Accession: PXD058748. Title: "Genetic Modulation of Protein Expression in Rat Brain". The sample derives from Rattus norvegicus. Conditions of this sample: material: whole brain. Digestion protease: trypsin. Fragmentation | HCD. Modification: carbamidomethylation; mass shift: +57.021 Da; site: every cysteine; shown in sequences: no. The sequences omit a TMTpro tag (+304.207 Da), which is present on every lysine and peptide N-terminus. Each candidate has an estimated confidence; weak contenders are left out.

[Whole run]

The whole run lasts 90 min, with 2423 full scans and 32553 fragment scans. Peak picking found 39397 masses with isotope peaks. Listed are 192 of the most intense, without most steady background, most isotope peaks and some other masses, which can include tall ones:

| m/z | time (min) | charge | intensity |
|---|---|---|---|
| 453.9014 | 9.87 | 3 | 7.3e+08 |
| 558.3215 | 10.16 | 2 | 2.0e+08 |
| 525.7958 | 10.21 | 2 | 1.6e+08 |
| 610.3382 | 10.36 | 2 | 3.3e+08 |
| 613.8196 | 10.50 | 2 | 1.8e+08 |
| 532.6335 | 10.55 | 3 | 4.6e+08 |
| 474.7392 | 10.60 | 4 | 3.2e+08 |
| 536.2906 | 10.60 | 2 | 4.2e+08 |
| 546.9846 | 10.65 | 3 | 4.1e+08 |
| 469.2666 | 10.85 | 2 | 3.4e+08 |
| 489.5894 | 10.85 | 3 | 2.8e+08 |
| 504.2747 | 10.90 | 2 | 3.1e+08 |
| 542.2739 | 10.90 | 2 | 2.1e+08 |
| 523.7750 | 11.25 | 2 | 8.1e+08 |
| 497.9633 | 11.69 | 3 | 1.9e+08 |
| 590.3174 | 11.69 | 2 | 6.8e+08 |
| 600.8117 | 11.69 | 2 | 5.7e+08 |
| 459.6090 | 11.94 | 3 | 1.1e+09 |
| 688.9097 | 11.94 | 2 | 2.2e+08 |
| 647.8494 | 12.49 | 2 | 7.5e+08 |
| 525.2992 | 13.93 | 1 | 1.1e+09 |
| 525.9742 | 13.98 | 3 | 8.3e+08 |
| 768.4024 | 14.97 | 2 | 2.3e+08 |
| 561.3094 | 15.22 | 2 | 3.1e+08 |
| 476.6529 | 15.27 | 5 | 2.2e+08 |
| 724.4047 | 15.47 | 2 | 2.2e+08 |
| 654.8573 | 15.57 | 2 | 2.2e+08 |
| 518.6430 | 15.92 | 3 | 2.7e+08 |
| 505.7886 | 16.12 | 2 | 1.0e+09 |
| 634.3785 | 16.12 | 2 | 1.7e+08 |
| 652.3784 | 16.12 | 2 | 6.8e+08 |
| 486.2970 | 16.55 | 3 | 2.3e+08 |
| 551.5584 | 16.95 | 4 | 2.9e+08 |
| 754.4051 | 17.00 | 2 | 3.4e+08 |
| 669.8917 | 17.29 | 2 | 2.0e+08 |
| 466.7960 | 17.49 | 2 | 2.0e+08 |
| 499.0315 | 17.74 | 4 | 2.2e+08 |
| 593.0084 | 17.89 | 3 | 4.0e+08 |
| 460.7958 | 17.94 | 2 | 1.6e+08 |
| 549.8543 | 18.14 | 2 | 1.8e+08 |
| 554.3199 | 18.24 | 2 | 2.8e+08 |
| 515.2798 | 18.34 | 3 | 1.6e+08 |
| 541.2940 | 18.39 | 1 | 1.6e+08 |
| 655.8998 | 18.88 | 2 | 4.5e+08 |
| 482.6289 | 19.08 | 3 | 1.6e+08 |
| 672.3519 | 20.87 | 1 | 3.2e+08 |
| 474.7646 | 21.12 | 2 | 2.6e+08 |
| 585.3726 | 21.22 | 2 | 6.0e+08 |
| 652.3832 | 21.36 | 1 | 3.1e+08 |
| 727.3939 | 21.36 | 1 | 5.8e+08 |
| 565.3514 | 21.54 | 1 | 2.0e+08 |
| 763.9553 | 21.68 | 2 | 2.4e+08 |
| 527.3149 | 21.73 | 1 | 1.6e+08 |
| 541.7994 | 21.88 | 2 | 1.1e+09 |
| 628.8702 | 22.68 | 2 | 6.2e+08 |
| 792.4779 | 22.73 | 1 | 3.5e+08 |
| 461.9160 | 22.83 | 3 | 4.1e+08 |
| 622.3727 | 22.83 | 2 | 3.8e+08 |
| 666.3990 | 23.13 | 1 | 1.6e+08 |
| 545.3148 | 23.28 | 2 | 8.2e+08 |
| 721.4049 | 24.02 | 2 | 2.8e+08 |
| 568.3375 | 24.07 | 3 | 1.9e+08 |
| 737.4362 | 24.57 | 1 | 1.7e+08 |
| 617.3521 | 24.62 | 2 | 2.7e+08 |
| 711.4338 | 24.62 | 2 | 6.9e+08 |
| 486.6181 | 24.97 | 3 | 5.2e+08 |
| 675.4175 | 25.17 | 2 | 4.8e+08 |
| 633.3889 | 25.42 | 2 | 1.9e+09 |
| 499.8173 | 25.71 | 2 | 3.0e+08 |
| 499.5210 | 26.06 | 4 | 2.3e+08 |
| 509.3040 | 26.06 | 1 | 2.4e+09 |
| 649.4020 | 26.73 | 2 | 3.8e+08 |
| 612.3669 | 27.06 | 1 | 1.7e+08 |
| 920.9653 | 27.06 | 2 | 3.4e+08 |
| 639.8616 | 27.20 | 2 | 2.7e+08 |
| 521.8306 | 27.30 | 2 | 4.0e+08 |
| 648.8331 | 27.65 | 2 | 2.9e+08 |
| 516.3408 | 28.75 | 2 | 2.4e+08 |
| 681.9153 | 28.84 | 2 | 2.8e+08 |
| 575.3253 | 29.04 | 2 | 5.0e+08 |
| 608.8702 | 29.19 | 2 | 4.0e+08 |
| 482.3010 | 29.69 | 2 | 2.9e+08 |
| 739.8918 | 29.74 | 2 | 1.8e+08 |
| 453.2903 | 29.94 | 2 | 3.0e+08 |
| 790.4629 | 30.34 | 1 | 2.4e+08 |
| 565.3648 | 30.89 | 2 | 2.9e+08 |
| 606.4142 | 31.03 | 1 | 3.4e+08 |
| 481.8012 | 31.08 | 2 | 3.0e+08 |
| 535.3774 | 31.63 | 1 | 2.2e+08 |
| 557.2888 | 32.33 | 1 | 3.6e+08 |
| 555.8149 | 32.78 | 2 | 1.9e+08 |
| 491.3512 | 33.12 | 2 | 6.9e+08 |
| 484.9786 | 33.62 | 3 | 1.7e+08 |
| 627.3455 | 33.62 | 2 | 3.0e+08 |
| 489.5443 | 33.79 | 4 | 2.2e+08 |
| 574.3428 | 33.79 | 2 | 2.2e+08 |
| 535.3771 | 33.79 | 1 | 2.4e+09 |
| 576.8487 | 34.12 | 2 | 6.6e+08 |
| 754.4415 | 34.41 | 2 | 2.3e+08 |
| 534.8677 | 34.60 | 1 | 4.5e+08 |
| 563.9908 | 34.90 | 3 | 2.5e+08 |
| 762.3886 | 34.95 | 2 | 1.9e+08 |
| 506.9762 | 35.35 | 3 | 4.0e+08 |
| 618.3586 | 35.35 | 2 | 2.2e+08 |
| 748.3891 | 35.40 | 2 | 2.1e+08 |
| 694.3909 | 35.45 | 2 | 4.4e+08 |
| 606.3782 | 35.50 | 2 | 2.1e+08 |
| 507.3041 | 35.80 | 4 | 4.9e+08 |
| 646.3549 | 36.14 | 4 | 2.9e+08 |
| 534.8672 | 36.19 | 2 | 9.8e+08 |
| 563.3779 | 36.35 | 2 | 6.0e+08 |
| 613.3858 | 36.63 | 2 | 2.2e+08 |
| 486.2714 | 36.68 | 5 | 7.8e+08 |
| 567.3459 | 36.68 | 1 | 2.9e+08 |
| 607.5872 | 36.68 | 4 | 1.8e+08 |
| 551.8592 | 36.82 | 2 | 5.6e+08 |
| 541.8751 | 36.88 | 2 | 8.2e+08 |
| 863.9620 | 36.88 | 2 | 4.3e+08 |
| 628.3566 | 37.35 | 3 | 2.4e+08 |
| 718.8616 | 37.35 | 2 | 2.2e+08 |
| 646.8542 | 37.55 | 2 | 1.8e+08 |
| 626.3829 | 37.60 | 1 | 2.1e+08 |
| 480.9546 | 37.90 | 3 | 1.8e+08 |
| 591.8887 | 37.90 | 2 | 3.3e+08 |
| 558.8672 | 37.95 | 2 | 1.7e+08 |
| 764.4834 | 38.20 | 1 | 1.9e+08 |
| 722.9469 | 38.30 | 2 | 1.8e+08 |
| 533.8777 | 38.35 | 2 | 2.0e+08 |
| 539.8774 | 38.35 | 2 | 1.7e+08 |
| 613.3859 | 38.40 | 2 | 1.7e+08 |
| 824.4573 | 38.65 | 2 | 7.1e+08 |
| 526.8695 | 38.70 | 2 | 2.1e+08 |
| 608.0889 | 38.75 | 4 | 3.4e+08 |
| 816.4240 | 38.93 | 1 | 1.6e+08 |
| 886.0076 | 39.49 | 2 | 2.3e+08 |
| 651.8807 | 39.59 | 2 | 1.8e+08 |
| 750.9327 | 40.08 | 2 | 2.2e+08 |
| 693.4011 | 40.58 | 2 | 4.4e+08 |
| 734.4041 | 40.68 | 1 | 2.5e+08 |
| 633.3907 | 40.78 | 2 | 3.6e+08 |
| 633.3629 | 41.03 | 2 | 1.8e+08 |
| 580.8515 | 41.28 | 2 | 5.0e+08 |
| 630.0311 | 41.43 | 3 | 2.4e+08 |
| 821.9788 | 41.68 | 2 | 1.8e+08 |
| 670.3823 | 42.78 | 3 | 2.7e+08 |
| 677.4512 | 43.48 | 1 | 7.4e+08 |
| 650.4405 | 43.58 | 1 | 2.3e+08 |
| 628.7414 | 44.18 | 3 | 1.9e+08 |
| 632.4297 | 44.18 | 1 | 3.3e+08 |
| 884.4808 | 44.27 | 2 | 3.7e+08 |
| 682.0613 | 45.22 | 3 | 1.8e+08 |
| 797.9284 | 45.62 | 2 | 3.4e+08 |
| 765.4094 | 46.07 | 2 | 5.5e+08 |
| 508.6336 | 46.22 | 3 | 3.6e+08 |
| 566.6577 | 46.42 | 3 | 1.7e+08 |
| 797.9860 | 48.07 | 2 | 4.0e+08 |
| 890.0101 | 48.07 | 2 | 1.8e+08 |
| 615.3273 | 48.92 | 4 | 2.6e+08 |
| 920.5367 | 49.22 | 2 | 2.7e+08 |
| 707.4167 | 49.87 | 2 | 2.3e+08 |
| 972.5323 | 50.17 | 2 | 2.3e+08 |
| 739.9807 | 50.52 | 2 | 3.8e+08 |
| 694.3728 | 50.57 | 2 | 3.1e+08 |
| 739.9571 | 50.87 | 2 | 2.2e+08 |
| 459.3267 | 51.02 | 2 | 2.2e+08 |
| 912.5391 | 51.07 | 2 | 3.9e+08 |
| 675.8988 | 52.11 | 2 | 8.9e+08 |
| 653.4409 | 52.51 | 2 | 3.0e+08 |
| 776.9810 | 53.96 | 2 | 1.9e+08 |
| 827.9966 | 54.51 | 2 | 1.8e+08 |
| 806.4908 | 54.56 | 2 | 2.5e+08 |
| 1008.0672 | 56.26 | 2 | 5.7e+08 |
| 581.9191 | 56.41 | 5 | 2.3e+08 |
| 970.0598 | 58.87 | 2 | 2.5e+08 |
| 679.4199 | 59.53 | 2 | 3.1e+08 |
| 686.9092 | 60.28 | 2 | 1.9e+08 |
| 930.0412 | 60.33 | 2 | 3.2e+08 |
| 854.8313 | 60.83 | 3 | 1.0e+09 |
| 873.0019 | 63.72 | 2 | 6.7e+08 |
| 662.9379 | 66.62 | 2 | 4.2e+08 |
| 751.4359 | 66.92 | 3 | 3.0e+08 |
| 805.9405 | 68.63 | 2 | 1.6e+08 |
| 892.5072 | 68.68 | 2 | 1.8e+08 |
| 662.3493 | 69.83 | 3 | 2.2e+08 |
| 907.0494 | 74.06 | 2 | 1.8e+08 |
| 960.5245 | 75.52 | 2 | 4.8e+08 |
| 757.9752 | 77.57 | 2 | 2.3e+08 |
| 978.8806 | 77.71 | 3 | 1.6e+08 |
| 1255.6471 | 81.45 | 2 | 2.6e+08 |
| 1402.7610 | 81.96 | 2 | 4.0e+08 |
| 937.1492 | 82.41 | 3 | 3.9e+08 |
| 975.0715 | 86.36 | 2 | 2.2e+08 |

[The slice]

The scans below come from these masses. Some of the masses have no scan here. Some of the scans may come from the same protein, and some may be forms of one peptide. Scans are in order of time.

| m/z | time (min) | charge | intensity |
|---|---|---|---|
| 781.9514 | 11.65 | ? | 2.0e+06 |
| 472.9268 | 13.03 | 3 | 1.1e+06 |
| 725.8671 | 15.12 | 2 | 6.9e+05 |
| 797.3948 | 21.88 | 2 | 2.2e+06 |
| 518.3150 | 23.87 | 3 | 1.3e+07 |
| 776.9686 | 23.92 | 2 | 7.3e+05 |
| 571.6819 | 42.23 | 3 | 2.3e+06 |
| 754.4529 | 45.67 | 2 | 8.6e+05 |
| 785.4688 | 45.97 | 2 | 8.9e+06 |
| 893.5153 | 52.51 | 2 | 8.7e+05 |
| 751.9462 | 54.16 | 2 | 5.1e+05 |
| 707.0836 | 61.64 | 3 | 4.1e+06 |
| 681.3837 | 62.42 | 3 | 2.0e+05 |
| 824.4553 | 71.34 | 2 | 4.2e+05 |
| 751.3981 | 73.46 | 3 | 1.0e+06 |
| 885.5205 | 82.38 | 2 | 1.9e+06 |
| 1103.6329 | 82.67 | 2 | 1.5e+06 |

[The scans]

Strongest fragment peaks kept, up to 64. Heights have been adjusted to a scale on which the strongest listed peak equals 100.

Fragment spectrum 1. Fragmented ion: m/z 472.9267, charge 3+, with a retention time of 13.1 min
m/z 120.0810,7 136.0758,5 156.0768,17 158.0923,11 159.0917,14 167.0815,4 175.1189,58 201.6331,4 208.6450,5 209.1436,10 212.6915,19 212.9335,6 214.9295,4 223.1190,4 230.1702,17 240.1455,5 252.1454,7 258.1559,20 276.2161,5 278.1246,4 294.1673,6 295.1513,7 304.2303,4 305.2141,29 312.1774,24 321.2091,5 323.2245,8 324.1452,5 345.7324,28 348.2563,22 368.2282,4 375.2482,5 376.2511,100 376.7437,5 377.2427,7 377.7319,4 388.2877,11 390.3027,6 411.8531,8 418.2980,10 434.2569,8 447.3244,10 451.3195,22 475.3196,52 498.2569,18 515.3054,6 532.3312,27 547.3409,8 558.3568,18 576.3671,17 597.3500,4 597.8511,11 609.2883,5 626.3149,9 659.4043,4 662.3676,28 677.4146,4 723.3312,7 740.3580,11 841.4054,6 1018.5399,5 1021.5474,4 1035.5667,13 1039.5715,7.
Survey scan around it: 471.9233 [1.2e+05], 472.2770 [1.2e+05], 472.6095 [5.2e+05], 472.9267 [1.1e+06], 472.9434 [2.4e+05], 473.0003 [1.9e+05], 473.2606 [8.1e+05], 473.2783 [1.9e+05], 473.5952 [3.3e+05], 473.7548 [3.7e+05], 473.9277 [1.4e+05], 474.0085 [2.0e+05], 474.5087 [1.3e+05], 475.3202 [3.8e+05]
Annotated peaks:
y1: 175.1189
y2: 312.1774
y3: 498.2569
y4: 626.3149
y5: 740.3580
y6: 841.4054
b1: 376.2511
b2: 475.3196
b3: 576.3671
b4: 677.4146
y1-17: 158.0923
y2-18: 294.1673
y2-17: 295.1513
y4-17: 609.2883
y5-17: 723.3312
b3-18: 558.3568
b4-18: 659.4043
a1: 348.2563
a2: 447.3244
internal-WH: 324.1452
imm(W): 159.0917
whole tag: 305.2141
Best hit: AVTTNQWHR [99%]
From: SEC23-interacting protein (Sec23ip, A6IA18)

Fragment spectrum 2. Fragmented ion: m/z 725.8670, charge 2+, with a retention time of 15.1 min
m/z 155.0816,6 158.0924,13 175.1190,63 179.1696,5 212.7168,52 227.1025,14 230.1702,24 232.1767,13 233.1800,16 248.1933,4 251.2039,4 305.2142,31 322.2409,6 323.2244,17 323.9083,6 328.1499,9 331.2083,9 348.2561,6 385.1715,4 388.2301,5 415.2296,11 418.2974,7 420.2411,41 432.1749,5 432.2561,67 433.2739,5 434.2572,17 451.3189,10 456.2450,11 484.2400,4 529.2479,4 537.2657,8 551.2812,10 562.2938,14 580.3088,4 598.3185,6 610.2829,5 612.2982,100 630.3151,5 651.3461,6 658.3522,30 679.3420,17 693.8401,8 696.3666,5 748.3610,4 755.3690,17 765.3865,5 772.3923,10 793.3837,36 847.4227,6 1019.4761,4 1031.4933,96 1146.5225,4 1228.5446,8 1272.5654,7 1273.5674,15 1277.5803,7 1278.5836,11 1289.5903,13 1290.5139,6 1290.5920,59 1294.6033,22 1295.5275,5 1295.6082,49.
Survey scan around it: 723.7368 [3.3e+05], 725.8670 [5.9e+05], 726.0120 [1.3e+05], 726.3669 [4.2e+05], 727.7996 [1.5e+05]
Annotated peaks:
y1: 175.1190
y3: 331.2083
y4: 432.2561
y6: 658.3522
y7: 772.3923
y9: 1031.4933
b1: 420.2411
b2: 551.2812
b3: 679.3420
b4: 793.3837
b6: 1019.4761
y1-17: 158.0924
y4-17: 415.2296
y7-17: 755.3690
a3: 651.3461
a4: 765.3865
internal-PET: 328.1499
internal-PETG: 385.1715
internal-PETGV: 484.2400
whole tag: 305.2142
Best hit: DMQNPETGVR [99%]
From: Regulator of G-protein signaling 9 (Rgs9, P49805)

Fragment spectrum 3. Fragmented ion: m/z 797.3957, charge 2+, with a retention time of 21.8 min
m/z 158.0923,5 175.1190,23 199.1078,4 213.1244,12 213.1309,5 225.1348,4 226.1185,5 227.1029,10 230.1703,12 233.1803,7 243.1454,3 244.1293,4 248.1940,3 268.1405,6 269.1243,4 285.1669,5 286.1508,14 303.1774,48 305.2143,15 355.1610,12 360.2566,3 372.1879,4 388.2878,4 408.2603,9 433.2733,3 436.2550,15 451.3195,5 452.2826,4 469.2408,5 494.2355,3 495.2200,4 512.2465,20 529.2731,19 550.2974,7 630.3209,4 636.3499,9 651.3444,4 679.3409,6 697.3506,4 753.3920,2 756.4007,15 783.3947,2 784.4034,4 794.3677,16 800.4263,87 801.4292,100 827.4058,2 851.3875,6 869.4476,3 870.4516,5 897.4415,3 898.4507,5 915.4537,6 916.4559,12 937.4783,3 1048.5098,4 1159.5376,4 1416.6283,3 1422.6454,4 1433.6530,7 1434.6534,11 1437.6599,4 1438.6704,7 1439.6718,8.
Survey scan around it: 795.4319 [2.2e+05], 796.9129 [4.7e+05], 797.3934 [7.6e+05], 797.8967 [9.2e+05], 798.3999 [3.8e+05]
Annotated peaks:
y1: 175.1190
y2: 303.1774
y4: 529.2731
y5: 630.3209
y7: 800.4263
y8: 915.4537
b1: 436.2550
b2: 550.2974
b3: 679.3409
b4: 794.3677
b5: 851.3875
y1-17: 158.0923
y2-18: 285.1669
y2-17: 286.1508
y4-17: 512.2465
y7-17: 783.3947
y8-18: 897.4415
a1: 408.2603
a3: 651.3444
internal-TP: 199.1078
internal-PE: 227.1029
internal-PEQ: 355.1610
whole tag: 305.2143
Best hit: MNEDGLTPEQR [99%]
From: Visinin-like protein 1 (Vsnl1, P62762)

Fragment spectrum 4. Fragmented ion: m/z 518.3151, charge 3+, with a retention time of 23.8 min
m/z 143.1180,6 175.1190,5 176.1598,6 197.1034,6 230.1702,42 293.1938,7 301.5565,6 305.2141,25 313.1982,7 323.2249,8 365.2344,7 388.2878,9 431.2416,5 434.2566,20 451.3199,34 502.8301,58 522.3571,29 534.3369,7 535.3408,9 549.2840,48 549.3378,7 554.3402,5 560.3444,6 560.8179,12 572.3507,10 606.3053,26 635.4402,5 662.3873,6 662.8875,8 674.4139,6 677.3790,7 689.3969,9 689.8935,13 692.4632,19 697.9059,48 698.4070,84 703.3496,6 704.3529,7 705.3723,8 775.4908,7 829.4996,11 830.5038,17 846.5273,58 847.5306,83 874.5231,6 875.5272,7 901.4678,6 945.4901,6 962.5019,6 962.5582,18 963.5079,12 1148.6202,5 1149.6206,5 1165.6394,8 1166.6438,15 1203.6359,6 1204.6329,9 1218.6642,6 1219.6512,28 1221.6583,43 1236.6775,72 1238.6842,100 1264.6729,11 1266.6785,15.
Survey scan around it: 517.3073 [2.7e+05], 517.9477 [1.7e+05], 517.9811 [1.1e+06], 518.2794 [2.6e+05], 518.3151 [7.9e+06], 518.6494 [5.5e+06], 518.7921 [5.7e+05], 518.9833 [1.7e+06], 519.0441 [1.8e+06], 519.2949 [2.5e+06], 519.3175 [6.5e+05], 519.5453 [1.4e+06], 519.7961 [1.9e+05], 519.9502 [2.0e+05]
Annotated peaks:
y1: 451.3199
y2: 522.3571
y3: 635.4402
y4: 692.4632
y7(2+): 502.8301
y8(2+): 560.3444
b1: 434.2566
b2: 549.2840
b3: 606.3053
b4: 705.3723
b5(2+): 431.2416
b6-17: 901.4678
a4: 677.3790
internal-GVR: 313.1982
whole tag: 305.2141
Best hit: EDGVRGLAK [99%]
From: Solute carrier family 25 member 3 (Slc25a3, A6IFV2)

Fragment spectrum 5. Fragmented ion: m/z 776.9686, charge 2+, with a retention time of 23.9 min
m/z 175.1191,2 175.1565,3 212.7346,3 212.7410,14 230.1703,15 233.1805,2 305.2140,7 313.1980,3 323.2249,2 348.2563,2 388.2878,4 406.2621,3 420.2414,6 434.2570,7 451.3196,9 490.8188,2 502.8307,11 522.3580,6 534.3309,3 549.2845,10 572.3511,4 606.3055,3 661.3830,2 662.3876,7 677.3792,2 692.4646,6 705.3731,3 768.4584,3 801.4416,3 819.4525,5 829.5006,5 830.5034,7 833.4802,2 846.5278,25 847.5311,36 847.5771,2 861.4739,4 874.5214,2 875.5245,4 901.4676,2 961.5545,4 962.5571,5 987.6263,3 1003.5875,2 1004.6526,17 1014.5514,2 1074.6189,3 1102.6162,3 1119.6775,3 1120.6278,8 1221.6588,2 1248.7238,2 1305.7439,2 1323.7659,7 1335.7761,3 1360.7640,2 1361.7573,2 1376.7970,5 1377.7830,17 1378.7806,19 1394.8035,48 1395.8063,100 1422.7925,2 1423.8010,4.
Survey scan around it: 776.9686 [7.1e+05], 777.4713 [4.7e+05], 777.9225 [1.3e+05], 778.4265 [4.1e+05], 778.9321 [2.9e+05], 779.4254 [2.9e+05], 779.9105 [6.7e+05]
The same neutral mass as scan 4, at another charge and at about the same time. Shared peaks include that scan's b1, b2, b3, b4, y1, y2, y4 and y7(2+).
Annotated peaks:
y1: 451.3196
y2: 522.3580
y4: 692.4646
y7: 1004.6526
y7(2+): 502.8307
y8: 1119.6775
b1: 434.2570
b2: 549.2845
b3: 606.3055
b4: 705.3731
b5: 861.4739
b8: 1102.6162
y7-17: 987.6263
b6-17: 901.4676
b7-17: 1014.5514
a1: 406.2621
a4: 677.3792
a5: 833.4802
a8: 1074.6189
parent-17(2+): 768.4584
whole tag: 305.2140
Best hit: EDGVRGLAK [99%]
From: Solute carrier family 25 member 3 (Slc25a3, A6IFV2)

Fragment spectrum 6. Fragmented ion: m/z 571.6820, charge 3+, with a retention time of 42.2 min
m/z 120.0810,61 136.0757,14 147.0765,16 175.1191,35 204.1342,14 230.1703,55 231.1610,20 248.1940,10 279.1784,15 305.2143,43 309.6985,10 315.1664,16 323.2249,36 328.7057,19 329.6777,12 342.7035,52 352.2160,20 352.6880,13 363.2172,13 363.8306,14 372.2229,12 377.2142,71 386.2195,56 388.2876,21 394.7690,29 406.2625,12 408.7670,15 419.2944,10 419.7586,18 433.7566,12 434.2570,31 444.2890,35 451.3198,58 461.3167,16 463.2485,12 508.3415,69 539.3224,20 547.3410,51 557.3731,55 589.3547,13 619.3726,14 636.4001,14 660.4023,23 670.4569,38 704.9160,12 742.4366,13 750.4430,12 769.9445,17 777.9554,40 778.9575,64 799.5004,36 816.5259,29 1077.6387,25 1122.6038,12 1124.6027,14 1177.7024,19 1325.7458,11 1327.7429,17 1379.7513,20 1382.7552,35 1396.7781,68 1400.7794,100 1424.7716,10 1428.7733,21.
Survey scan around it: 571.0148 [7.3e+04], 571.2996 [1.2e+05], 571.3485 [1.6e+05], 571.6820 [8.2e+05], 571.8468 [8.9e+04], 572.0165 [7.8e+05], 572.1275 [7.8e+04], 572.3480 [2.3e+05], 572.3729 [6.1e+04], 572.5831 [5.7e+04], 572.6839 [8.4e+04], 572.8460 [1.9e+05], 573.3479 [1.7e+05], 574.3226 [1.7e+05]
Annotated peaks:
y1: 451.3198
y2: 508.3415
y3: 636.4001
y4: 750.4430
b1: 461.3167
b1(2+): 231.1610
b4: 816.5259
b4(2+): 408.7670
b6: 1077.6387
b6(2+): 539.3224
y3-17: 619.3726
y7-17: 1122.6038
b2-17: 557.3731
b3-17: 670.4569
b4-17: 799.5004
imm(F): 120.0810
whole tag: 305.2143
Best hit: RLLEFNQGK [99%]
From: Glycine--tRNA ligase (Gars1, Q5I0G4)

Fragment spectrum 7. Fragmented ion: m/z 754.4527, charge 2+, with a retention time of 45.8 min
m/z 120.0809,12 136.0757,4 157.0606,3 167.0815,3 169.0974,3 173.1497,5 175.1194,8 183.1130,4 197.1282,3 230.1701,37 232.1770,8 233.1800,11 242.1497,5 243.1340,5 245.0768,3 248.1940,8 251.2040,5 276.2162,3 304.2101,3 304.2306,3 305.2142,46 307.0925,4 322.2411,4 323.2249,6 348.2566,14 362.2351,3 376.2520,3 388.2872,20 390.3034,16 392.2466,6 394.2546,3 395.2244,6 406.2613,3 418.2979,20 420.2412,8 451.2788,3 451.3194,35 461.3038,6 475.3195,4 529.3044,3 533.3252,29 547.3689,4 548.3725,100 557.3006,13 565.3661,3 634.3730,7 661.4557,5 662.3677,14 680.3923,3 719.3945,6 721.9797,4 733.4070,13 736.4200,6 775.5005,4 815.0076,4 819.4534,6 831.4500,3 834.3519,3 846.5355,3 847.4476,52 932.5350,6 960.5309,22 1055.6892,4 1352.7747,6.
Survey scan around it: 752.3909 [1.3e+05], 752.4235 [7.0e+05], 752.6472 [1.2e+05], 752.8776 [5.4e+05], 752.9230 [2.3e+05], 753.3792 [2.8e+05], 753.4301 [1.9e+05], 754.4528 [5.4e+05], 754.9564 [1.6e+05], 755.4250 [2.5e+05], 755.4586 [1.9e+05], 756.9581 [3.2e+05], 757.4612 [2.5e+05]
Annotated peaks:
y1: 451.3194
y2: 548.3725
y3: 661.4557
y4: 775.5005
y5: 846.5355
b1: 418.2979
b2: 533.3252
b3: 662.3677
b4: 733.4070
b5: 847.4476
b6: 960.5309
a1: 390.3034
a3: 634.3730
a5: 819.4534
a6: 932.5350
internal-DE: 245.0768
whole tag: 305.2142
Best hit: LDEANLPK [99%]
From: Tumor necrosis factor alpha-induced protein 3 (Tnfaip3, M0R7V5)

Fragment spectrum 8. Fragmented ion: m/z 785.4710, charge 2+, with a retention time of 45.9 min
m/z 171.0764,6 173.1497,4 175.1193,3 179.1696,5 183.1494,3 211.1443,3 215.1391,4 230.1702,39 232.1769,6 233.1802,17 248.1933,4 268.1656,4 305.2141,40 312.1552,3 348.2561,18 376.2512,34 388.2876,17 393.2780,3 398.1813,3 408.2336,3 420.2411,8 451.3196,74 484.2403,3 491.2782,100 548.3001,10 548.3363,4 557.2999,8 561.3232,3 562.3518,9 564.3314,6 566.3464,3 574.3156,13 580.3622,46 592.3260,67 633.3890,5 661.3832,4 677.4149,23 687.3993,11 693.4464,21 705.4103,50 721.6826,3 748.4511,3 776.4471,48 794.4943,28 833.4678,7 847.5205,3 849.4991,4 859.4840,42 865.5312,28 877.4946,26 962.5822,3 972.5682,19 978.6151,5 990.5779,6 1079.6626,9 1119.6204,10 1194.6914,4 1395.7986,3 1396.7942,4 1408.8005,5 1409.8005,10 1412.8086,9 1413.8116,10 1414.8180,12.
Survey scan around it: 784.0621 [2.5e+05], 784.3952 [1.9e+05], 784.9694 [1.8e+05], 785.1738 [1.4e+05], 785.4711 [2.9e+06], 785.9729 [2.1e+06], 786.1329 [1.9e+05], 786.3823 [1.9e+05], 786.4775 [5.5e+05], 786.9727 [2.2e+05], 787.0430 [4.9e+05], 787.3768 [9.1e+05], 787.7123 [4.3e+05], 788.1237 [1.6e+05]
Annotated peaks:
y1: 451.3196
y2: 580.3622
y3: 693.4464
y4: 794.4943
y5: 865.5312
y6: 978.6151
y7: 1079.6626
y8: 1194.6914
b1: 376.2512
b2: 491.2782
b3: 592.3260
b4: 705.4103
b5: 776.4471
b6: 877.4946
b7: 990.5779
b8: 1119.6204
y2-18: 562.3518
y5-18: 847.5205
b3-18: 574.3156
b4-18: 687.3993
b6-18: 859.4840
b7-18: 972.5682
a1: 348.2561
a3: 564.3314
a4: 677.4149
a5: 748.4511
a6: 849.4991
a7: 962.5822
internal-TI: 215.1391
whole tag: 305.2141
Best hit: ADTIATIEK [99%]
From: Ubiquitin carboxyl-terminal hydrolase 4 (Usp4, B2GUZ1)

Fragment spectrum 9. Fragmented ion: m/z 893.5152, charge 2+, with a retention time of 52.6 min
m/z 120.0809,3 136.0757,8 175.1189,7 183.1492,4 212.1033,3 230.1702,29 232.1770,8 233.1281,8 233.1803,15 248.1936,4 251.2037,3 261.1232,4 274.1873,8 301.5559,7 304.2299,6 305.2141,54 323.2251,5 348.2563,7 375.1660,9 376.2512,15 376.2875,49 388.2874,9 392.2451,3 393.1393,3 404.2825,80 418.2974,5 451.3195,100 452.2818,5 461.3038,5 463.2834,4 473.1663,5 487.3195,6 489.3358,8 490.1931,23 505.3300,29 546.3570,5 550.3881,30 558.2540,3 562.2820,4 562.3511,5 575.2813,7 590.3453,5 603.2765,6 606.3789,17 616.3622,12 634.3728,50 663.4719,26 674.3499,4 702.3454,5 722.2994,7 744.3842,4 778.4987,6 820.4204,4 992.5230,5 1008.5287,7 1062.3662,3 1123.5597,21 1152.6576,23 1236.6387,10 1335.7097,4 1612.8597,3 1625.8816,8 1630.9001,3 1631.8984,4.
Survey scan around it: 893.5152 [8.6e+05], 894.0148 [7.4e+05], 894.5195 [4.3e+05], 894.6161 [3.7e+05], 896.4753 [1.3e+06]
Annotated peaks:
y1: 451.3195
y2: 550.3881
y3: 663.4719
y4: 778.4987
y7: 1152.6576
b1: 404.2825
b2: 505.3300
b3: 634.3728
b6: 1008.5287
b7: 1123.5597
b8: 1236.6387
b9: 1335.7097
b2-18: 487.3195
b3-18: 616.3622
a1: 376.2875
a3: 606.3789
internal-PY-28: 233.1281
internal-PY: 261.1232
internal-PYN: 375.1660
internal-YND: 393.1393
internal-PYND: 490.1931
internal-PYNDL: 603.2765
internal-PYNDLV: 702.3454
imm(Y): 136.0757
whole tag: 305.2141
Best hit: VTEPYNDLVK [99%]
From: Metal transporter CNNM4 (Cnnm4, P0C588)

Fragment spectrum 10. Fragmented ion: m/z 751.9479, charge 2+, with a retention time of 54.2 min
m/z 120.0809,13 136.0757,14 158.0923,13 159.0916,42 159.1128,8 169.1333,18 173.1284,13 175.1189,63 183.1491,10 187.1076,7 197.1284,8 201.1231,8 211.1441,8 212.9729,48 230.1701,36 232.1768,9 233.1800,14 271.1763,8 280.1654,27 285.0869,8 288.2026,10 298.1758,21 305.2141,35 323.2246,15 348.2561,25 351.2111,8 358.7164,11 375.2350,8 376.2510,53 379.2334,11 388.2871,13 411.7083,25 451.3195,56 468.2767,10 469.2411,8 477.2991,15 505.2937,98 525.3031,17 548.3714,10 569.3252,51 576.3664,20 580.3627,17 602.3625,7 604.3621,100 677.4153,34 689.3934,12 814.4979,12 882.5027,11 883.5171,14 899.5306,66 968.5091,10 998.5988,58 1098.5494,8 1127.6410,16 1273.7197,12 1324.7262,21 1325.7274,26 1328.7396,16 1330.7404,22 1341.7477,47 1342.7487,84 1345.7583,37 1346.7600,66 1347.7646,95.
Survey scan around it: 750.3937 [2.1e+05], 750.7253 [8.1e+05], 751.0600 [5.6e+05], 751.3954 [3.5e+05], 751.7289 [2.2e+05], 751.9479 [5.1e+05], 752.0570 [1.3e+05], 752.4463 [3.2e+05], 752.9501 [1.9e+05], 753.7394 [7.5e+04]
Annotated peaks:
y1: 175.1189
y2: 288.2026
y3: 375.2350
y5: 602.3625
y6: 689.3934
y8: 899.5306
y9: 998.5988
y10: 1127.6410
b1: 376.2510
b2: 505.2937
b3: 604.3621
b5: 814.4979
y1-17: 158.0923
y2-17: 271.1763
y8-17: 882.5027
b6-18: 883.5171
a1: 348.2561
a2: 477.2991
a3: 576.3664
internal-PLS-18: 280.1654
internal-PLS: 298.1758
internal-PLSVQ: 525.3031
whole tag: 305.2141
Best hit: AEVPLSVQSLR [99%]
From: BBSome complex member BBS1 (Bbs1, A6HZ05)

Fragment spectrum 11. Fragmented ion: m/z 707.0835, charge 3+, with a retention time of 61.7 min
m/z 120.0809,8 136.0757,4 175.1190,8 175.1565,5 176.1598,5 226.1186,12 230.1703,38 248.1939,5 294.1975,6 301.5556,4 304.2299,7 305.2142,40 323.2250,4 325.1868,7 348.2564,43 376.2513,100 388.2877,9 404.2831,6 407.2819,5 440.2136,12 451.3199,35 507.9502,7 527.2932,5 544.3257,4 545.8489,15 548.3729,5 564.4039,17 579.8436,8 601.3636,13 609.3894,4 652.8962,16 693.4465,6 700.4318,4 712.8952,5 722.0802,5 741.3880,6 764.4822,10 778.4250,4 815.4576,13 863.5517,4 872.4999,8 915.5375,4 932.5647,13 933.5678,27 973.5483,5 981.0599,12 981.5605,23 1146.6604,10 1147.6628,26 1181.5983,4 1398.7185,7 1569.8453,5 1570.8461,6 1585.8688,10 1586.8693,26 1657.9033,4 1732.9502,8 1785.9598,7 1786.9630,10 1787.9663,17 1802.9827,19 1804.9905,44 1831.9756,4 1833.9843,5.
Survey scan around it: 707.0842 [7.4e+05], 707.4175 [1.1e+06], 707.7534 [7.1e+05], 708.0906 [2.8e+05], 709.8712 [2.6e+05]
Annotated peaks:
y1: 451.3199
y2: 564.4039
y3: 693.4465
y4: 764.4822
y5: 863.5517
y7(2+): 545.8489
y9(2+): 652.8962
y13(2+): 872.4999
b1: 376.2513
b3: 601.3636
b4: 700.4318
b5: 815.4576
b12(2+): 778.4250
a1: 348.2564
internal-PQV: 325.1868
internal-PQVD: 440.2136
whole tag: 305.2142
Best hit: APQVDVDRAVAELK [99%]
From: Glycine--tRNA ligase (Gars1, Q5I0G4)

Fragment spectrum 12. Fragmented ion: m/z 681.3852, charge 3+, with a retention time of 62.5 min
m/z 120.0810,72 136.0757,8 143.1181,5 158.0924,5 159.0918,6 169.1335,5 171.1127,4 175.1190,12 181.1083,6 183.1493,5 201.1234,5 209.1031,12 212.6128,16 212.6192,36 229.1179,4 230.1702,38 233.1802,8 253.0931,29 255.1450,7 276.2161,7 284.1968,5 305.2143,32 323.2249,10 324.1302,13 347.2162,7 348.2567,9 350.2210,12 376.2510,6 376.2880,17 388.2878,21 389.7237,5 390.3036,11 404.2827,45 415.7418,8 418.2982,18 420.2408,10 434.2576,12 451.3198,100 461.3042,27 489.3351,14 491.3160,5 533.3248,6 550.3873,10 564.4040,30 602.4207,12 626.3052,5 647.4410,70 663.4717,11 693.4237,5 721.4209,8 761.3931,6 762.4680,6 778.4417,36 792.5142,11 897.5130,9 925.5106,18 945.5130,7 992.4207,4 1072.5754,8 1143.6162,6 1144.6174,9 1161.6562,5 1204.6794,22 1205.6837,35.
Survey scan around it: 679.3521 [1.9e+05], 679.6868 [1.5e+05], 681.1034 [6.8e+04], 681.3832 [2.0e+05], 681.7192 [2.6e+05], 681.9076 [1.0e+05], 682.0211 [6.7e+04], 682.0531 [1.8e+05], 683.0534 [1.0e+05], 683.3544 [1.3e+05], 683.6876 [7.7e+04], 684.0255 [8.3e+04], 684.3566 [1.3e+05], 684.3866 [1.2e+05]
Annotated peaks:
y1: 451.3198
y2: 550.3873
y3: 647.4410
y4: 762.4680
b1: 404.2827
b2: 461.3042
b4: 721.4209
b5: 778.4417
b6: 925.5106
b7: 1072.5754
b8: 1143.6162
a1: 376.2880
a4: 693.4237
a6: 897.5130
internal-AH-28: 181.1083
internal-AH: 209.1031
internal-HD: 253.0931
internal-AHD: 324.1302
imm(F): 120.0810
imm(Y): 136.0757
whole tag: 305.2143
b8 iso1: 1144.6174
Best hit: VGPYGFFAHDPVK [99%]
From: Potassium voltage-gated channel subfamily KQT member 3 (Kcnq3, O88944)

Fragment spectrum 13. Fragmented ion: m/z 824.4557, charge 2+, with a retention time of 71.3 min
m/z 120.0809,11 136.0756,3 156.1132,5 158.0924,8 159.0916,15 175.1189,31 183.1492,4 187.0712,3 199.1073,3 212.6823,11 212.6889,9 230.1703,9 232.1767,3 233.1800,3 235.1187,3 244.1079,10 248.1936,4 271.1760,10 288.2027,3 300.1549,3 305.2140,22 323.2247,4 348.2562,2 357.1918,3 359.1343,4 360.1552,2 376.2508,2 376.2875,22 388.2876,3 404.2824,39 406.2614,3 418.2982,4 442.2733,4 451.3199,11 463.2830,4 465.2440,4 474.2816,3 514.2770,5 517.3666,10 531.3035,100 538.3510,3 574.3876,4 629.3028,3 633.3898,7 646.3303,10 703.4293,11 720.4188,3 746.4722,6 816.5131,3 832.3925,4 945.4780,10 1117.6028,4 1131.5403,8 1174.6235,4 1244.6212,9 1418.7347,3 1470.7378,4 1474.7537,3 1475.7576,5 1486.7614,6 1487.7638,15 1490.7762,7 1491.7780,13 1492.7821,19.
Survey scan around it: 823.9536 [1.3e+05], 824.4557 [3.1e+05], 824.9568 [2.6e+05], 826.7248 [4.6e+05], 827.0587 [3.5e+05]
Annotated peaks:
y1: 175.1189
y2: 288.2027
y3: 474.2816
y4: 531.3035
y5: 646.3303
y7: 832.3925
y8: 945.4780
y10: 1131.5403
y11: 1244.6212
b1: 404.2824
b2: 517.3666
b3: 574.3876
b4: 703.4293
b5: 816.5131
b8: 1117.6028
b9: 1174.6235
y1-17: 158.0924
y2-17: 271.1760
y4-17: 514.2770
y5-17: 629.3028
a1: 376.2875
internal-GE: 187.0712
internal-GW: 244.1079
internal-IGE: 300.1549
internal-GWI: 357.1918
internal-DGW: 359.1343
imm(W): 159.0916
whole tag: 305.2140
Best hit: VIGELGEDGWIR [99%]
From: E3 ubiquitin-protein ligase HERC2 (Herc2, A0A0G2JUC9)

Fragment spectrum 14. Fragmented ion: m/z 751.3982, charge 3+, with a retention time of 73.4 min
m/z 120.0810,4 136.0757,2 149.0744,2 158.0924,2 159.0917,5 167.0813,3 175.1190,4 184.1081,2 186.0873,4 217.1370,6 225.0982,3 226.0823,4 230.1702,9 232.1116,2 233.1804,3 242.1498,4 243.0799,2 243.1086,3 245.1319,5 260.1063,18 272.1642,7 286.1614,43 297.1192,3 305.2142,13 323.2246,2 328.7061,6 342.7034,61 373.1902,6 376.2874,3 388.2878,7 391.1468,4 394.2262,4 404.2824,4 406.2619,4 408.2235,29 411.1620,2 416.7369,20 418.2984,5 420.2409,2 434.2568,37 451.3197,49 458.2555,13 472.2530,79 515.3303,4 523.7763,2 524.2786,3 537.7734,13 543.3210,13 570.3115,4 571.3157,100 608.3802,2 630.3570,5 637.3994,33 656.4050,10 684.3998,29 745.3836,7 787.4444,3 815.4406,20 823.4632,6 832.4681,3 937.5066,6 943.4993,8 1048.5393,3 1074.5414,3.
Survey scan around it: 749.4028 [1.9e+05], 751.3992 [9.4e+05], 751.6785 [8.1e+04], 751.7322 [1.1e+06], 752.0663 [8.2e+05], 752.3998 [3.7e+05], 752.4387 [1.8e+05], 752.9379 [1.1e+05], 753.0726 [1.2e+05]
Annotated peaks:
y1: 451.3197
y2: 637.3994
y4: 823.4632
y5: 937.5066
b1: 434.2568
b2: 571.3157
b2(2+): 286.1614
b3: 684.3998
b3(2+): 342.7034
b4: 815.4406
b4(2+): 408.2235
b5: 943.4993
b5(2+): 472.2530
b6: 1074.5414
b6(2+): 537.7734
y6-17: 1048.5393
y6-18(2+): 524.2786
a1: 406.2619
a2: 543.3210
a3: 656.4050
a4: 787.4444
internal-NA-28: 158.0924
internal-NA: 186.0873
internal-IM-28: 217.1370
internal-MQ-28: 232.1116
internal-LQ: 242.1498
internal-QN: 243.1086
internal-IM: 245.1319
internal-MQ: 260.1063
internal-IMQ: 373.1902
internal-MQM: 391.1468
imm(W): 159.0917
whole tag: 305.2142
Best hit: EHIMQMLQNADWK [99%]
From: Importin 5 (Ipo5, A0ABK0LAL4)

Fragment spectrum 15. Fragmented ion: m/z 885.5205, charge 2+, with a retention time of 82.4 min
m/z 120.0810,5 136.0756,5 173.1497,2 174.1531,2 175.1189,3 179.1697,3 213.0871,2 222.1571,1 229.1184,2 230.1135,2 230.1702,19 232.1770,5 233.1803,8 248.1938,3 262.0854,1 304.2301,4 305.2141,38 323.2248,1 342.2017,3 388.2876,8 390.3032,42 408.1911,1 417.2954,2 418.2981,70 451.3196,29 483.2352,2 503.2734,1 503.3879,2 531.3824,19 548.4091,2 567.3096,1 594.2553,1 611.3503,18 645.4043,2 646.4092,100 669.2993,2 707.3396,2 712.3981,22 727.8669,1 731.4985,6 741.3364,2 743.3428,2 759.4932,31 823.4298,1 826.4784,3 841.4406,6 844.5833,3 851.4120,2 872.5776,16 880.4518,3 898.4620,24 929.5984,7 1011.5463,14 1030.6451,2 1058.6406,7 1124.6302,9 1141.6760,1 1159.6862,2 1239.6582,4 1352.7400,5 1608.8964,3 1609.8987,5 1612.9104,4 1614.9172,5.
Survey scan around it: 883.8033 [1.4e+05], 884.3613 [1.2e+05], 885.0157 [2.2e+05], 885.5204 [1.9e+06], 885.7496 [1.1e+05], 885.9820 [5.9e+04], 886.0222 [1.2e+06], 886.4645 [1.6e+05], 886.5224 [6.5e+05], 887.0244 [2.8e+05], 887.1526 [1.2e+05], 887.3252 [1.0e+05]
Annotated peaks:
y1: 451.3196
y2: 611.3503
y3: 712.3981
y4: 841.4406
y5: 898.4620
y6: 1011.5463
y7: 1124.6302
y8: 1239.6582
y9: 1352.7400
b1: 418.2981
b2: 531.3824
b3: 646.4092
b4: 759.4932
b5: 872.5776
b6: 929.5984
b7: 1058.6406
b8: 1159.6862
y4-18: 823.4298
y5-18: 880.4518
b8-18: 1141.6760
a1: 390.3032
a2: 503.3879
a4: 731.4985
a5: 844.5833
a7: 1030.6451
internal-LD: 229.1184
internal-TC: 262.0854
internal-LDI: 342.2017
whole tag: 305.2141
Best hit: ILDILGETCK [99%]
From: Scaffold attachment factor B1 (Safb, O88453)

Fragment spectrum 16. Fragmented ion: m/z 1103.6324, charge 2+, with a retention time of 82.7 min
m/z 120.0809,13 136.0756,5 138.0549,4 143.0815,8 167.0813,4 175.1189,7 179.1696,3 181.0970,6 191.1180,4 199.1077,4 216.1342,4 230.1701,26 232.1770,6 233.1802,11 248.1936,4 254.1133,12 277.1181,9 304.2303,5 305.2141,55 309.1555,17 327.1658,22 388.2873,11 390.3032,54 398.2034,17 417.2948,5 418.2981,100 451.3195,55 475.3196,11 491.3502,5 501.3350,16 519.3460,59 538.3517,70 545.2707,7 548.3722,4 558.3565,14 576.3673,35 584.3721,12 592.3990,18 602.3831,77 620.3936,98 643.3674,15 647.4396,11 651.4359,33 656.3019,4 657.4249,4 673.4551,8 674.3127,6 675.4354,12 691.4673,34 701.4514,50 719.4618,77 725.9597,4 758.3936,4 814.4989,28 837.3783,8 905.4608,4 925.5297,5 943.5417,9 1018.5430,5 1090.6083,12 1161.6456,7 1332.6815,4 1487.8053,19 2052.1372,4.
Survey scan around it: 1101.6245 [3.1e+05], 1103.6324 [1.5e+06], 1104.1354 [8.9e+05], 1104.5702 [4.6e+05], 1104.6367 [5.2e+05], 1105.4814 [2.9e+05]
Annotated peaks:
y1: 451.3195
y2: 538.3517
y3: 651.4359
y4: 814.4989
y5: 943.5417
y6: 1090.6083
y7: 1161.6456
y10: 1487.8053
b1: 418.2981
b2: 519.3460
b3: 620.3936
b4: 719.4618
y5-18: 925.5297
b2-18: 501.3350
b3-18: 602.3831
b4-18: 701.4514
a1: 390.3032
a2: 491.3502
a3: 592.3990
a4: 691.4673
internal-PT-18: 181.0970
internal-PT: 199.1077
internal-FE: 277.1181
internal-PTQ-18: 309.1555
internal-PTQ: 327.1658
internal-PTQA: 398.2034
internal-PTQAF: 545.2707
internal-PTQAFE: 674.3127
imm(F): 120.0809
imm(Y): 136.0756
whole tag: 305.2141
Best hit: LTTVPTQAFEYLSK [99%]
From: Leucine-rich repeat-containing protein 4B (Lrrc4b, P0CC10)

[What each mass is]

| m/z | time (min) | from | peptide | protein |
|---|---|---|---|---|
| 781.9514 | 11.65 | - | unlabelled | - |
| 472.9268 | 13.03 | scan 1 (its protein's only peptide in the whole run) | AVTTNQWHR | Sec23ip (rests on one peptide) |
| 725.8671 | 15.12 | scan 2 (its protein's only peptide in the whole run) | DMQNPETGVR | Rgs9 (rests on one peptide) |
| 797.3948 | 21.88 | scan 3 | MNEDGLTPEQR | Vsnl1 |
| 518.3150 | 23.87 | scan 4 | EDGVRGLAK | Slc25a3 |
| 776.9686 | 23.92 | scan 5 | EDGVRGLAK | Slc25a3 |
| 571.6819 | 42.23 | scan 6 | RLLEFNQGK | Gars1 |
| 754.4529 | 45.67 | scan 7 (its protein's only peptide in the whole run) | LDEANLPK | Tnfaip3 (rests on one peptide) |
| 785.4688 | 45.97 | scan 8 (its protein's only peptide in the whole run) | ADTIATIEK | Usp4 (rests on one peptide) |
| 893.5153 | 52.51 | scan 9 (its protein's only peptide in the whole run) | VTEPYNDLVK | Cnnm4 (rests on one peptide) |
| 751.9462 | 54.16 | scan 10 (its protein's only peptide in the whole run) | AEVPLSVQSLR | Bbs1 (rests on one peptide) |
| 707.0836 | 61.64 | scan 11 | APQVDVDRAVAELK | Gars1 |
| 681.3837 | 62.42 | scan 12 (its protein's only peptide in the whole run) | VGPYGFFAHDPVK | Kcnq3 (rests on one peptide) |
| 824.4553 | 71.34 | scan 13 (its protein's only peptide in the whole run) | VIGELGEDGWIR | Herc2 (rests on one peptide) |
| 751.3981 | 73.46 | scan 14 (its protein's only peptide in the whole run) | EHIMQMLQNADWK | Ipo5 (rests on one peptide) |
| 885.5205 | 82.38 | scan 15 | ILDILGETCK | Safb |
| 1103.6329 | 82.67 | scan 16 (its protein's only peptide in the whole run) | LTTVPTQAFEYLSK | Lrrc4b (rests on one peptide) |

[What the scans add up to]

- Scans 6 and 11: 2 peptides of Glycine--tRNA ligase (Gars1, Q5I0G4). These scans cover residues 75-88 and 299-307 of its 728 residues.